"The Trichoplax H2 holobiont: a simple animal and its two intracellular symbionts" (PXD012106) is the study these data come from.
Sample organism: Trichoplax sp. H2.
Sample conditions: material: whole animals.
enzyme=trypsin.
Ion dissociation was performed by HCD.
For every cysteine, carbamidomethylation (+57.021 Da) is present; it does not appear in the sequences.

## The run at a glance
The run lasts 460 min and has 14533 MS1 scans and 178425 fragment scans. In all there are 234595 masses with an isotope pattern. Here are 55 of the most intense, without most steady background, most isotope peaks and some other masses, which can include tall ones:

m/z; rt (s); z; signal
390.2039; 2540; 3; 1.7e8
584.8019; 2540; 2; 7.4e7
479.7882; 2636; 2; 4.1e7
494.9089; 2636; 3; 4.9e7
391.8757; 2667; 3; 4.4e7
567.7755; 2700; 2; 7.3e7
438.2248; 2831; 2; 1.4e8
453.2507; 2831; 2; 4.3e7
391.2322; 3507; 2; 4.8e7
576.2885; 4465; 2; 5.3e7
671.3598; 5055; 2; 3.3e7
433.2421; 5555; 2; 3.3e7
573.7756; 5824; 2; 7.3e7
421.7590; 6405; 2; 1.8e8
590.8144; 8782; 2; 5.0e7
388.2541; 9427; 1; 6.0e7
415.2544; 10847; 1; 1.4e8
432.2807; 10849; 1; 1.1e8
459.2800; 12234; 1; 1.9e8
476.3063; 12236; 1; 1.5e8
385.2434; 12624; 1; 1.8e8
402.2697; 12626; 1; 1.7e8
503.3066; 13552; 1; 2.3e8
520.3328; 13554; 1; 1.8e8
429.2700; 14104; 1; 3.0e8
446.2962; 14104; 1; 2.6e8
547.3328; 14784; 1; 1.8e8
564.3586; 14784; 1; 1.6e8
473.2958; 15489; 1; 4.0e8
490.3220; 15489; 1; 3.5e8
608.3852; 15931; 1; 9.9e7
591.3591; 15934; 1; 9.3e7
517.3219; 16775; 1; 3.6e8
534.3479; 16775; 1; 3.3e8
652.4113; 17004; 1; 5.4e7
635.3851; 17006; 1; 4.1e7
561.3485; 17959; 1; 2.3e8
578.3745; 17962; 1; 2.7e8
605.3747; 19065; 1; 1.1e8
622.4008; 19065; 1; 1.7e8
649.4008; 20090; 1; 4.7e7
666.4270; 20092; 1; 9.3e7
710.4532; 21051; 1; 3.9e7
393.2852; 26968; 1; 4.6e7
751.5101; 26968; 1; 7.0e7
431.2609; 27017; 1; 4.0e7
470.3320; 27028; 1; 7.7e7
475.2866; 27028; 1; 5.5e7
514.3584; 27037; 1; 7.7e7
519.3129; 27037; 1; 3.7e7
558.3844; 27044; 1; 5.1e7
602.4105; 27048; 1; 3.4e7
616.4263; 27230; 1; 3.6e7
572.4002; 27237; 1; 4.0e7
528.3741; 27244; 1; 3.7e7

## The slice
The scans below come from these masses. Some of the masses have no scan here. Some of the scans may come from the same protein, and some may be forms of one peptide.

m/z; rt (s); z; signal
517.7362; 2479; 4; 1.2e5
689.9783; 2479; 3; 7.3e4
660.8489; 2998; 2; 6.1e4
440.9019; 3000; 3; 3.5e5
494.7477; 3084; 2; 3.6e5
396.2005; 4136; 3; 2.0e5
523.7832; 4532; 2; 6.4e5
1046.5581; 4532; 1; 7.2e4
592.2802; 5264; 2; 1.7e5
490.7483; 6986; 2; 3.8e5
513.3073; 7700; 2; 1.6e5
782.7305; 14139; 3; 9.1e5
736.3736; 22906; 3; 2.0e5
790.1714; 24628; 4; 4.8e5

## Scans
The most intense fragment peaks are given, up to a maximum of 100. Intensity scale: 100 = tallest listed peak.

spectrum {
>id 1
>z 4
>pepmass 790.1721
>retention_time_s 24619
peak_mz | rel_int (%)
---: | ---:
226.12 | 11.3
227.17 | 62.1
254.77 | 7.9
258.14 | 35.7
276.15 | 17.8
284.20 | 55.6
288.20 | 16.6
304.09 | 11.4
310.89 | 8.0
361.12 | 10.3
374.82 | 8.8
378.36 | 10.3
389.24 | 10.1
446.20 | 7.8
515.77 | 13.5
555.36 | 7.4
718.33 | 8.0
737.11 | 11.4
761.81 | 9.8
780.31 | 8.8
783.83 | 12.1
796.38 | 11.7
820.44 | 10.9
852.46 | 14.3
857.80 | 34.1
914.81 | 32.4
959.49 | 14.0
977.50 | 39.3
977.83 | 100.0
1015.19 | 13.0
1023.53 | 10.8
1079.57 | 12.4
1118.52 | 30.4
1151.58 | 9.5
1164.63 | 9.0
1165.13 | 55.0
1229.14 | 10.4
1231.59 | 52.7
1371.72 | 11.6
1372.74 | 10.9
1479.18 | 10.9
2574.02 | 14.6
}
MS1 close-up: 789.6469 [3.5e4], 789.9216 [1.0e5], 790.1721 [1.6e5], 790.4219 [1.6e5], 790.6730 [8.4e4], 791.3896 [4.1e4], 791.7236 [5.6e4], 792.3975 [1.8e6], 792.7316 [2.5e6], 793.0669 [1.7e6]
Assigned peaks:
* 276.15 = y2 +EK
* 389.24 = y3 +I
* 1118.52 = y9
* 1231.59 = y10 +L
* 1079.57 = y18++
* 1164.63 = y20++ +GL
* 1229.14 = y21++ +E
* 1371.72 = y24++ +GDI
* 914.81 = y24+++
* 977.50 = y26+++ +GM
* 1015.19 = y27+++ +L
* 227.17 = b2 +LL
* 284.20 = b3 +G
* 258.14 = y2-H2O
* 304.09 = MGD internal
* 361.12 = GMGD internal
* 977.83 = y26+++ M+1
* 1165.13 = y20++ M+1
First choice: LLGMGDIEGLIDKVTELKLDENEELIEK via the M+1 peak
Chance of being right: 90%
Protein: Signal recognition particle 54 kDa protein (TRIADDRAFT_36767, B3SCA1, Trichoplax adhaerens)

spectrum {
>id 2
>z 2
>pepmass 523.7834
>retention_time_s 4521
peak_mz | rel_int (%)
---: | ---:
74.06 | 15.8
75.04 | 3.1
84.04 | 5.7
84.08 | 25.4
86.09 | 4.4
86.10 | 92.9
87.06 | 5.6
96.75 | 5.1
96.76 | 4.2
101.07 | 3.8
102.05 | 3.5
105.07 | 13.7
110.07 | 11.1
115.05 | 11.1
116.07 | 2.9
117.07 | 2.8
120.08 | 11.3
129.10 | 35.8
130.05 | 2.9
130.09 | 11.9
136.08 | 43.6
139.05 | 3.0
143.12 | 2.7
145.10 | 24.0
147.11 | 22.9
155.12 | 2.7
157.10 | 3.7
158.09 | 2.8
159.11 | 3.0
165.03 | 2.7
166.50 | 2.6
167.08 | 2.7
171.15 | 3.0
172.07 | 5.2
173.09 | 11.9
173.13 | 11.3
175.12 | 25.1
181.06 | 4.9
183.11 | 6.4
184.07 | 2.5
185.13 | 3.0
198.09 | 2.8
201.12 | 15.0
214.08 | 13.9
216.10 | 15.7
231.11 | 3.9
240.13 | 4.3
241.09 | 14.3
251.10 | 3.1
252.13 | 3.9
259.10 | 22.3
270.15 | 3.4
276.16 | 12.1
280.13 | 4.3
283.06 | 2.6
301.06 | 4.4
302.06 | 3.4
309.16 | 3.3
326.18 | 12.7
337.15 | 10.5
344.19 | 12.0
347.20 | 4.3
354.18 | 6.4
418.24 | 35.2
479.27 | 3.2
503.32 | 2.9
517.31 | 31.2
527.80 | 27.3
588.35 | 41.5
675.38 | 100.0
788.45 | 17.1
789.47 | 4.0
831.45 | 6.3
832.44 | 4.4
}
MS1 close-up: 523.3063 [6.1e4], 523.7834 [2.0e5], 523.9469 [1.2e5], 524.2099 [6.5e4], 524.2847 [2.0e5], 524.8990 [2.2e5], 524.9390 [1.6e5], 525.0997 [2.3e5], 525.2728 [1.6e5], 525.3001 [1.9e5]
Assigned peaks:
* 175.12 = y1 +R
* 276.16 = y2 +T
* 347.20 = y3 +A
* 418.24 = y4 +A
* 517.31 = y5 +V
* 588.35 = y6 +A
* 675.38 = y7 +S
* 115.05 = b2 +GG
* 172.07 = b3 +G
* 259.10 = b4 +S
* 158.09 = y1-NH3
* 241.09 = b4-H2O
* 354.18 = b5-H2O
* 87.06 = a2
* 231.11 = a4
* 145.10 = AT-CO internal
* 173.09 = AT internal
* 173.13 = SL-CO internal
* 183.11 = SL-H2O internal
* 201.12 = SL internal
* 74.06 = T immonium
* 86.10 = L/I immonium
First choice: GGGSLSAVAATR
Chance of being right: 99%
Protein: Signal recognition particle 54 kDa protein (TRIADDRAFT_36767, B3SCA1, Trichoplax adhaerens)

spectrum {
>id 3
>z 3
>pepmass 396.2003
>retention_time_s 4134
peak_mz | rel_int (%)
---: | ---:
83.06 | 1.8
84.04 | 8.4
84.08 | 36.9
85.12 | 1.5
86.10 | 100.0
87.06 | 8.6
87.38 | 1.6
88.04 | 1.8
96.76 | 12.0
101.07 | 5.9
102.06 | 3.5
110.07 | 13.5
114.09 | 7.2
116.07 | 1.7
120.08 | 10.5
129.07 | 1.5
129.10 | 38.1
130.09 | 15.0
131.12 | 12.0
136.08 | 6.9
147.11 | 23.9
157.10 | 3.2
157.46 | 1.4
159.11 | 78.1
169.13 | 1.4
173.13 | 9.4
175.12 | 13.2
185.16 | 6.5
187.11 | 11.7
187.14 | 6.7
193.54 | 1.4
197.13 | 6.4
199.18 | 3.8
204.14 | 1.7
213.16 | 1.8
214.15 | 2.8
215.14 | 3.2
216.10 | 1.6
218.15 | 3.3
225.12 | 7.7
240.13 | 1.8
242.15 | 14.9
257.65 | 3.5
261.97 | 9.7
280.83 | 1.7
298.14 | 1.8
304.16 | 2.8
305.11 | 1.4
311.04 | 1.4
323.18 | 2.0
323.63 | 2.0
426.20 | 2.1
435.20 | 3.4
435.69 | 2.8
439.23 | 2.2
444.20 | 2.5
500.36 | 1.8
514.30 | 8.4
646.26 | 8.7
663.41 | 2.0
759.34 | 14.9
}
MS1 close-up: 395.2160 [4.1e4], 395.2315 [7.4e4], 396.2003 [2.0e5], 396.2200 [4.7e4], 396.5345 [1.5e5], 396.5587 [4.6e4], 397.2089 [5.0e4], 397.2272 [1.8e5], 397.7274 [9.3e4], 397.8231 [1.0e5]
Assigned peaks:
* 147.11 = y1 +K
* 444.20 = y3 +CH
* 646.26 = y5 +SD
* 323.63 = y5++
* 759.34 = y6 +L
* 187.11 = b2 +SV
* 129.10 = y1-H2O
* 130.09 = y1-NH3
* 435.20 = y7-H2O++
* 435.69 = y7-NH3++
* 159.11 = a2
* 185.16 = VI-CO internal
* 213.16 = VI internal
* 214.15 = IQ-CO internal
* 242.15 = IQ internal
* 84.04 = Q-NH3 immonium
* 84.08 = K-NH3 immonium
* 86.10 = L/I immonium
* 88.04 = D immonium
* 101.07 = Q immonium
* 110.07 = H immonium
First choice: SVIQLSDCHK
Chance of being right: 95%
Protein: Insulin receptor substrate 1 (TRIADDRAFT_28050, B3S138, Trichoplax adhaerens)

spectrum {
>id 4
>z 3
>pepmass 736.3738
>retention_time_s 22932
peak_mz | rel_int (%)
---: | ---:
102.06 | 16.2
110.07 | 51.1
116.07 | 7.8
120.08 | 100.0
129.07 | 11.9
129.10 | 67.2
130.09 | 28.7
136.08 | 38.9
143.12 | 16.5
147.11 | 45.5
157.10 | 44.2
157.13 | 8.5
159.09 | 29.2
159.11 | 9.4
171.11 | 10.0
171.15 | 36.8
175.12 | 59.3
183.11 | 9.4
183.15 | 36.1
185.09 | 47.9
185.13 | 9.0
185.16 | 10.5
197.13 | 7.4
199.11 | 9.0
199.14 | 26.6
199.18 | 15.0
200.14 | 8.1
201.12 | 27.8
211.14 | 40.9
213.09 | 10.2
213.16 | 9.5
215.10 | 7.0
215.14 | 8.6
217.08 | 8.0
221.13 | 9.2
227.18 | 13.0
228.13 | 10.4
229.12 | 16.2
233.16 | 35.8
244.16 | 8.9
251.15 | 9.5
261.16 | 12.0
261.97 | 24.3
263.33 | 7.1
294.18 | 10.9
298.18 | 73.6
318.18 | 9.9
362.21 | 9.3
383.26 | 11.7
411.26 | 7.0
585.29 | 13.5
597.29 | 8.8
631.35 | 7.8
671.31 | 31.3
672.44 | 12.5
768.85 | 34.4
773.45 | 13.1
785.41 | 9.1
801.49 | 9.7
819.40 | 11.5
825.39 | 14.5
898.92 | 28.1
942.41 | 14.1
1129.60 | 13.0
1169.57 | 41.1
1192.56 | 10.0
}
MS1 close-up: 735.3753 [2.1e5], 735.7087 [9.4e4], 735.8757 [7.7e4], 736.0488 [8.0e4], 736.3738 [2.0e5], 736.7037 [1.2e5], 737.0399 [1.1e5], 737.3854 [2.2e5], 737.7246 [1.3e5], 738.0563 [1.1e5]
Assigned peaks:
* 147.11 = y1 +K
* 294.18 = y2 +F
* 942.41 = y7
* 1192.56 = y9 +HI
* 768.85 = y13++
* 825.39 = y14++ +I
* 898.92 = y15++ +F
* 185.09 = b2 +SP
* 298.18 = b3 +I
* 411.26 = b4 +I
* 129.10 = y1-H2O
* 130.09 = y1-NH3
* 157.10 = a2
* 383.26 = a4
* 318.18 = FIG internal
* 102.06 = E immonium
* 110.07 = H immonium
* 120.08 = F immonium
First choice: SPIIFIGTGEHIEDFEQFK
Chance of being right: 99%
Protein: Signal recognition particle 54 kDa protein (TRIADDRAFT_36767, B3SCA1, Trichoplax adhaerens)

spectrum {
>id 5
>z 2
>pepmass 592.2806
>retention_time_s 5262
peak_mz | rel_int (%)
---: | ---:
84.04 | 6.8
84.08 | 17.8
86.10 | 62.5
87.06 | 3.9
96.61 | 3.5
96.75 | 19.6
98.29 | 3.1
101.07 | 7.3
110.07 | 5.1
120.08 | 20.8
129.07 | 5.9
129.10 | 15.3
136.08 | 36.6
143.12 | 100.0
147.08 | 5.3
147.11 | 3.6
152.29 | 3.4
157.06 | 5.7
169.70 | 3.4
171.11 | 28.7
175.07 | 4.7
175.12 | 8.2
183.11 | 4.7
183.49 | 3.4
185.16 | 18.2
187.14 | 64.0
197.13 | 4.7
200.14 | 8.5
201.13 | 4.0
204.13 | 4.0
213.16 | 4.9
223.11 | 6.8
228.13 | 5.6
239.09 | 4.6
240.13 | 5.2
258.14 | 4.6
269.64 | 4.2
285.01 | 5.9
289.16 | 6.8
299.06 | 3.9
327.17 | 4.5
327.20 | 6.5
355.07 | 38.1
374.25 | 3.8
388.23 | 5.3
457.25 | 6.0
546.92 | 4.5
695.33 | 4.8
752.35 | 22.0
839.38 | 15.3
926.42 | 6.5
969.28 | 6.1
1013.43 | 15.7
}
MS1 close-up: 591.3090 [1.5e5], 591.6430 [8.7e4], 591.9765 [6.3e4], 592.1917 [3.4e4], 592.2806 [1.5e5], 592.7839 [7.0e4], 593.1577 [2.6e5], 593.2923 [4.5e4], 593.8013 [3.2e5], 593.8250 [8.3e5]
Assigned peaks:
* 175.12 = y1 +R
* 289.16 = y2 +N
* 388.23 = y3 +V
* 695.33 = y5 +CF
* 752.35 = y6 +G
* 839.38 = y7 +S
* 926.42 = y8 +S
* 1013.43 = y9 +S
* 171.11 = b2 +GI
* 258.14 = b3 +S
* 240.13 = b3-H2O
* 327.17 = b4-H2O
* 143.12 = a2
* 147.08 = SS-CO internal
* 157.06 = SS-H2O internal
* 175.07 = SS internal
* 86.10 = L/I immonium
* 87.06 = N immonium
* 120.08 = F immonium
First choice: GISSSGCFVNR
Chance of being right: 99%
Protein: ADAM10 endopeptidase (TRIADDRAFT_19354, B3RJM6, Trichoplax adhaerens)

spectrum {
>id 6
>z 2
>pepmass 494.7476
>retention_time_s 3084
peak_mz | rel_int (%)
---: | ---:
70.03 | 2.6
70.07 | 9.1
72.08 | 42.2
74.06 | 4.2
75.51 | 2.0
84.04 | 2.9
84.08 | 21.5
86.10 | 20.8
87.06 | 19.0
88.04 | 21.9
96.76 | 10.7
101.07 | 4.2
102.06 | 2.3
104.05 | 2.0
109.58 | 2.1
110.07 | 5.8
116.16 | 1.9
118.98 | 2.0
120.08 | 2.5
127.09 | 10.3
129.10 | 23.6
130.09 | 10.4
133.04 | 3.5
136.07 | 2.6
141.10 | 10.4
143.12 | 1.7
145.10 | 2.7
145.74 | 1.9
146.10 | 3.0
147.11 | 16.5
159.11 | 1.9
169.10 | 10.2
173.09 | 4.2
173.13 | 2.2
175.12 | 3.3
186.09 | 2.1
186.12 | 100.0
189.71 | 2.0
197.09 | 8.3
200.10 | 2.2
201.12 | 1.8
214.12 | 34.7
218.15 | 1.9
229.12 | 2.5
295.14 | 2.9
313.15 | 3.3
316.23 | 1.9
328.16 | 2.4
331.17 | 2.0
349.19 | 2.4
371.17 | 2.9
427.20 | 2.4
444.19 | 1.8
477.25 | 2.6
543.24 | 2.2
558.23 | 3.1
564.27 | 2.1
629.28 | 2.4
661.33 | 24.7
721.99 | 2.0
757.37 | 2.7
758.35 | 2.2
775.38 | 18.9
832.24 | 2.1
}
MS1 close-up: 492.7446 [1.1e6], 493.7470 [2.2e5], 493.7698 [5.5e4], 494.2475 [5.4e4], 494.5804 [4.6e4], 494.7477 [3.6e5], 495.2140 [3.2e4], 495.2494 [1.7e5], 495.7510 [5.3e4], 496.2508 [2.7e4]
Assigned peaks:
* 147.11 = y1 +K
* 218.15 = y2 +A
* 349.19 = y3 +M
* 477.25 = y4 +Q
* 564.27 = y5 +S
* 661.33 = y6 +P
* 331.17 = y6++
* 775.38 = y7 +N
* 214.12 = b2 +NV
* 328.16 = b3 +N
* 129.10 = y1-H2O
* 130.09 = y1-NH3
* 201.12 = y2-NH3
* 757.37 = y7-H2O
* 758.35 = y7-NH3
* 197.09 = b2-NH3
* 87.06 = a1
* 186.12 = a2
* 295.14 = PSQ-H2O internal
* 313.15 = PSQ internal
* 427.20 = NPSQ internal
* 444.19 = PSQM internal
* 70.07 = P immonium
* 72.08 = V immonium
* 84.04 = Q-NH3 immonium
* 84.08 = K-NH3 immonium
* 101.07 = Q immonium
* 104.05 = M immonium
First choice: NVNPSQMAK
Chance of being right: 99%
Protein: Signal recognition particle 54 kDa protein (TRIADDRAFT_36767, B3SCA1, Trichoplax adhaerens)

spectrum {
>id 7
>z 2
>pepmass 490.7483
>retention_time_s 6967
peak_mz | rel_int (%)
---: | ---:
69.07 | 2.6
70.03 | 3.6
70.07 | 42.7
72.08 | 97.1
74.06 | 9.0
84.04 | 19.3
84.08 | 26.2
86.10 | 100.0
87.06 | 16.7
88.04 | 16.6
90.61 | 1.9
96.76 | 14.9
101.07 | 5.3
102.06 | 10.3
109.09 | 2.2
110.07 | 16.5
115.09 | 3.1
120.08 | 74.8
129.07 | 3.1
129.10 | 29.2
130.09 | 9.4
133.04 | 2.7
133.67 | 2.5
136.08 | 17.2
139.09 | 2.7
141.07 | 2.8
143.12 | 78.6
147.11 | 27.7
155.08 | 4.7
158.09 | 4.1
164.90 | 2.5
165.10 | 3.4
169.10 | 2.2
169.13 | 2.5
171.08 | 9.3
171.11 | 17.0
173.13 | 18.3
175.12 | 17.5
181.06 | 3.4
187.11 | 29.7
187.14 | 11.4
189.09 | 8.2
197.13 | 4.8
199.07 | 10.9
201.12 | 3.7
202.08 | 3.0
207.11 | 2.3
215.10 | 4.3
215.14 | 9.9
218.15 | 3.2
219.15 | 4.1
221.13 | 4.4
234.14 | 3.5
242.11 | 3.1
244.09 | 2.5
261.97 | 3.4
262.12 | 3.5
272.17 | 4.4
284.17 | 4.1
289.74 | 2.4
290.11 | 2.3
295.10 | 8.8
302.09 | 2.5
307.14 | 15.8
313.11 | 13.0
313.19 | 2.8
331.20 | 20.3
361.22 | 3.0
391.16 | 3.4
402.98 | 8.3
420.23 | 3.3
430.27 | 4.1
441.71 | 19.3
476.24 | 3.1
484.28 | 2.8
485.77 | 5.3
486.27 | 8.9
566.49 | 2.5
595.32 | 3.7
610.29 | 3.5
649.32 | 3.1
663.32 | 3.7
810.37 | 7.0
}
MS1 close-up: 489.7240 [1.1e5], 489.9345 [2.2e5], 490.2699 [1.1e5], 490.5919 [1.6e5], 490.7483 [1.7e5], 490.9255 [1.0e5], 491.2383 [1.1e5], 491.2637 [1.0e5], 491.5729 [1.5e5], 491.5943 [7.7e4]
Assigned peaks:
* 147.11 = y1 +K
* 307.14 = y2 +C
* 420.23 = y3 +L
* 171.11 = b2 +AV
* 129.10 = y1-H2O
* 130.09 = y1-NH3
* 143.12 = a2
* 244.09 = NE internal
* 262.12 = FN internal
* 391.16 = FNE internal
* 72.08 = V immonium
* 84.04 = E-H2O immonium
* 84.08 = K-NH3 immonium
* 86.10 = L/I immonium
* 87.06 = N immonium
* 102.06 = E immonium
* 120.08 = F immonium
* 133.04 = C(cam) immonium
First choice: AVFNELCK
Chance of being right: 95%
Protein: Signal recognition particle 54 kDa protein (TRIADDRAFT_36767, B3SCA1, Trichoplax adhaerens)

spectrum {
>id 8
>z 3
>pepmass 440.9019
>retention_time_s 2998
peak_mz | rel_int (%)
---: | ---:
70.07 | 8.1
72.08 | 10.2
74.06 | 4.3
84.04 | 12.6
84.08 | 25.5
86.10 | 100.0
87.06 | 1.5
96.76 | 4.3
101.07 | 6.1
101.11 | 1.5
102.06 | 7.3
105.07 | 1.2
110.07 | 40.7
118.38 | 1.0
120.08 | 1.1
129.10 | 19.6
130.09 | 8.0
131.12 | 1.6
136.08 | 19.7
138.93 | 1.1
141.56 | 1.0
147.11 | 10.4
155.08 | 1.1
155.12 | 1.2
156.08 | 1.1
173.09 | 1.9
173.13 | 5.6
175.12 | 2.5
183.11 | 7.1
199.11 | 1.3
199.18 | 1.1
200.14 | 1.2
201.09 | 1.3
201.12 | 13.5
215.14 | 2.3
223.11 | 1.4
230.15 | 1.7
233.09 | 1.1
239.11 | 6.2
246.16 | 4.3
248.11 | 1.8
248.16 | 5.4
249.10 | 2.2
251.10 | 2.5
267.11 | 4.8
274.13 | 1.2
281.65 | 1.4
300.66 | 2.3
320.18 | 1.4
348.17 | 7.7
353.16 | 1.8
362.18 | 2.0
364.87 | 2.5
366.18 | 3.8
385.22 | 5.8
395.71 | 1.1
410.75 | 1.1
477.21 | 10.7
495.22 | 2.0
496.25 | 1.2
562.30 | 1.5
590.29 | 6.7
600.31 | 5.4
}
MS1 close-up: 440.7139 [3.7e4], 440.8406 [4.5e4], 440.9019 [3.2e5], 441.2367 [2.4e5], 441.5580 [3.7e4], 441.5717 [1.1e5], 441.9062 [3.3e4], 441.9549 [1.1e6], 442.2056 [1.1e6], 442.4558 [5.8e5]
Assigned peaks:
* 147.11 = y1 +K
* 74.06 = y1++
* 248.16 = y2 +T
* 385.22 = y3 +H
* 600.31 = y5 +SQ
* 300.66 = y5++
* 364.87 = y9+++
* 366.18 = b3 +EVH
* 495.22 = b4 +E
* 248.11 = b4++
* 129.10 = y1-H2O
* 130.09 = y1-NH3
* 230.15 = y2-H2O
* 496.25 = y4-NH3
* 348.17 = b3-H2O
* 477.21 = b4-H2O
* 590.29 = b5-H2O
* 395.71 = b7-H2O++
* 102.06 = a1
* 201.12 = a2
* 239.11 = HT internal
* 249.10 = HE-H2O internal
* 267.11 = HE internal
* 353.16 = SQH internal
* 72.08 = V immonium
* 84.04 = E-H2O immonium
* 84.08 = K-NH3 immonium
* 86.10 = L/I immonium
* 101.07 = Q immonium
* 101.11 = K immonium
* 110.07 = H immonium
First choice: EVHELLSQHTK
Chance of being right: 98%
Protein: Signal recognition particle 54 kDa protein (TRIADDRAFT_36767, B3SCA1, Trichoplax adhaerens)

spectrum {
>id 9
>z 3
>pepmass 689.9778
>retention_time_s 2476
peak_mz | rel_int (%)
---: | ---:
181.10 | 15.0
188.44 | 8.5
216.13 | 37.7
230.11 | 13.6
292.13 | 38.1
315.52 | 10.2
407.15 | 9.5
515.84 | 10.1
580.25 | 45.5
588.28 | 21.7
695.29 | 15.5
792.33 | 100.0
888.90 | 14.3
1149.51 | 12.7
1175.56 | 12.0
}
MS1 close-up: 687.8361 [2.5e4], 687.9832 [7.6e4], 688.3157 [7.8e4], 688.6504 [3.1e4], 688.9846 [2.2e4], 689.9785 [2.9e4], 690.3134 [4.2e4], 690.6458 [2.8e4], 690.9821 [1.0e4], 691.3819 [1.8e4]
Assigned peaks:
* 580.25 = y5
* 1175.56 = y11
* 588.28 = y11++
* 888.90 = y16++
* 292.13 = b2 +YQ
* 407.15 = b3 +D
* 695.29 = b5 +KC
* 792.33 = b6 +P
* 216.13 = SK internal
First choice: YQDKCPTPASKPDGTSCR
Chance of being right: 90%
Protein: ADAM10 endopeptidase (TRIADDRAFT_19354, B3RJM6, Trichoplax adhaerens)

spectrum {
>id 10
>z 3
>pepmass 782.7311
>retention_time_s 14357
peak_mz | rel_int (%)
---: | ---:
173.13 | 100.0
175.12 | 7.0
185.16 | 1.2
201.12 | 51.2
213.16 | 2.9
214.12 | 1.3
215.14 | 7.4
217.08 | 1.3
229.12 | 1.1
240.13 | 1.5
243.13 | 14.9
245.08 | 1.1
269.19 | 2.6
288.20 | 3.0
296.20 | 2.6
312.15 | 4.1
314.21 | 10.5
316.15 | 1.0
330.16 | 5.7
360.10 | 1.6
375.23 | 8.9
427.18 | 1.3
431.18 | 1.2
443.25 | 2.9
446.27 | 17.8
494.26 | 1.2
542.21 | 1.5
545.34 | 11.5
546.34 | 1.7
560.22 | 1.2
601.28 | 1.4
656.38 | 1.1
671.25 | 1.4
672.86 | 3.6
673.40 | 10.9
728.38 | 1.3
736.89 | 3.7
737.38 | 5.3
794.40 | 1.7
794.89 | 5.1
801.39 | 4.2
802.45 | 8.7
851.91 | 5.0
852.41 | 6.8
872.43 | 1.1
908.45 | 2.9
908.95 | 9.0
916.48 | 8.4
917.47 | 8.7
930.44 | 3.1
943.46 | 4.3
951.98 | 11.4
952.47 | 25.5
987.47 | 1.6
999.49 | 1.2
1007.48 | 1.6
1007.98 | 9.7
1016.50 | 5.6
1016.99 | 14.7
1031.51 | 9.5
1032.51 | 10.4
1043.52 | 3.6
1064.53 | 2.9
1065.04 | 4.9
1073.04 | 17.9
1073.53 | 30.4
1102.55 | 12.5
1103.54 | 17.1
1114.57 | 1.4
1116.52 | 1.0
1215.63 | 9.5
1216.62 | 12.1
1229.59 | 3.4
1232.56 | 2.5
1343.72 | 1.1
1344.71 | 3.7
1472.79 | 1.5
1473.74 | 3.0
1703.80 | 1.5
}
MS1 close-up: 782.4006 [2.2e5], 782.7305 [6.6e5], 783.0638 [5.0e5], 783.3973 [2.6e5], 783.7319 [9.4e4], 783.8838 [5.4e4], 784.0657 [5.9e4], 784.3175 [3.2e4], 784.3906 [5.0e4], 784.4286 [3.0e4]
Assigned peaks: nothing assigned
First choice: unassigned

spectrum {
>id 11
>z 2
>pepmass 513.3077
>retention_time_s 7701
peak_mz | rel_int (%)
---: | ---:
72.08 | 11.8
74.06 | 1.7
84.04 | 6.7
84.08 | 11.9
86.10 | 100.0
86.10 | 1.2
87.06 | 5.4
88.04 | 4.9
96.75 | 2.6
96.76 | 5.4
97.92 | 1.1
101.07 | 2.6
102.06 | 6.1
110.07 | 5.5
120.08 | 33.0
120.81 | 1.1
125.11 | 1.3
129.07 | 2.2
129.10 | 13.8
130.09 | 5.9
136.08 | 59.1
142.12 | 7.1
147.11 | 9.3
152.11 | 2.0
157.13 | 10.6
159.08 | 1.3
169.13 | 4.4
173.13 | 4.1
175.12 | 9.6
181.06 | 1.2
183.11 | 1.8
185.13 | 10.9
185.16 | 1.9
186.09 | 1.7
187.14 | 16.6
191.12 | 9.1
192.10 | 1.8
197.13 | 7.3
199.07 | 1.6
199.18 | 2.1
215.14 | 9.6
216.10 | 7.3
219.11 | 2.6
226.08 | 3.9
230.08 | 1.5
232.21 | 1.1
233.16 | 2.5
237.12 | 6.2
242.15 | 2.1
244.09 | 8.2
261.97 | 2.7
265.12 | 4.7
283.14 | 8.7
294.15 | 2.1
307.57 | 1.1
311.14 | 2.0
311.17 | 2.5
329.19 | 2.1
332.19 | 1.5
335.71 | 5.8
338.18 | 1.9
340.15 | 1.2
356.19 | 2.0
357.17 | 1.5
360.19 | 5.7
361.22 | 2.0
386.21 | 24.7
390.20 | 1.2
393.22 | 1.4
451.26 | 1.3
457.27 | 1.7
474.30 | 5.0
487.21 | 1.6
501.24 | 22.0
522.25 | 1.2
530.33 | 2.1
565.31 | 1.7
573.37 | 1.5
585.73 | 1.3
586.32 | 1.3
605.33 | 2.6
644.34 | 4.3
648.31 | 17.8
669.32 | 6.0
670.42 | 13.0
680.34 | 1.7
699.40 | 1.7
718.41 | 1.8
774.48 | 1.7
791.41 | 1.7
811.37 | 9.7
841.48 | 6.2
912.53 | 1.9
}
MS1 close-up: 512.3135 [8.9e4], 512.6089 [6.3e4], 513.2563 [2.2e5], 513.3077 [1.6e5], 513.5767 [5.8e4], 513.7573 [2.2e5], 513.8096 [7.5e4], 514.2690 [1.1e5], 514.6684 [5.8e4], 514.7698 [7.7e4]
Assigned peaks:
* 175.12 = y1 +R
* 361.22 = y3 +SV
* 474.30 = y4 +I
* 573.37 = y5 +V
* 670.42 = y6 +P
* 335.71 = y6++
* 841.48 = y8 +GN
* 912.53 = y9 +A
* 185.13 = b2 +IA
* 242.15 = b3 +G
* 356.19 = b4 +N
* 457.27 = y4-NH3
* 338.18 = b4-H2O
* 157.13 = a2
* 311.17 = NPV internal
* 72.08 = V immonium
* 86.10 = L/I immonium
* 87.06 = N immonium
First choice: IAGNPVISVR
Chance of being right: 99%
Protein: Sodium/nucleoside cotransporter (TRIADDRAFT_24158, B3RUT9, Trichoplax adhaerens)

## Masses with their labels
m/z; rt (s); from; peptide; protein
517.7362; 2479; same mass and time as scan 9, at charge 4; YQDKCPTPASKPDGTSCR; ADAM10 endopeptidase (B3RJM6)
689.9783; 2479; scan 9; YQDKCPTPASKPDGTSCR; ADAM10 endopeptidase (B3RJM6)
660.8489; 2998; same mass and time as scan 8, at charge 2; EVHELLSQHTK; Signal recognition particle 54 kDa protein (B3SCA1)
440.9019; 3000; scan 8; EVHELLSQHTK; Signal recognition particle 54 kDa protein (B3SCA1)
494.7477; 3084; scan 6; NVNPSQMAK; Signal recognition particle 54 kDa protein (B3SCA1)
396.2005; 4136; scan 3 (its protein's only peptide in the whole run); SVIQLSDCHK; Insulin receptor substrate 1 (B3S138) (rests on one peptide)
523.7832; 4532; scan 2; GGGSLSAVAATR; Signal recognition particle 54 kDa protein (B3SCA1)
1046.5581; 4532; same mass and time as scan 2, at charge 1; GGGSLSAVAATR; Signal recognition particle 54 kDa protein (B3SCA1)
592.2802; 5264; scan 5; GISSSGCFVNR; ADAM10 endopeptidase (B3RJM6)
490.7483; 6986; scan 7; AVFNELCK; Signal recognition particle 54 kDa protein (B3SCA1)
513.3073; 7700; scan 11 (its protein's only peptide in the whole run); IAGNPVISVR; Sodium/nucleoside cotransporter (B3RUT9) (rests on one peptide)
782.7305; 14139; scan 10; no label; -
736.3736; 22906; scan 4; SPIIFIGTGEHIEDFEQFK; Signal recognition particle 54 kDa protein (B3SCA1)
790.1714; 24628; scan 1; LLGMGDIEGLIDKVTELKLDENEELIEK via the M+1 peak; Signal recognition particle 54 kDa protein (B3SCA1)

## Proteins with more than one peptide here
- Scans 1, 2, 4, 6, 7 and 8: 6 peptides of Signal recognition particle 54 kDa protein (TRIADDRAFT_36767, B3SCA1, Trichoplax adhaerens). These scans cover residues 78-85, 256-286, 294-321, 416-426 and 449-457 of its 505 residues.
- Scans 5 and 9: 2 peptides of ADAM10 endopeptidase (TRIADDRAFT_19354, B3RJM6, Trichoplax adhaerens). These scans cover residues 451-461 and 556-573 of its 756 residues.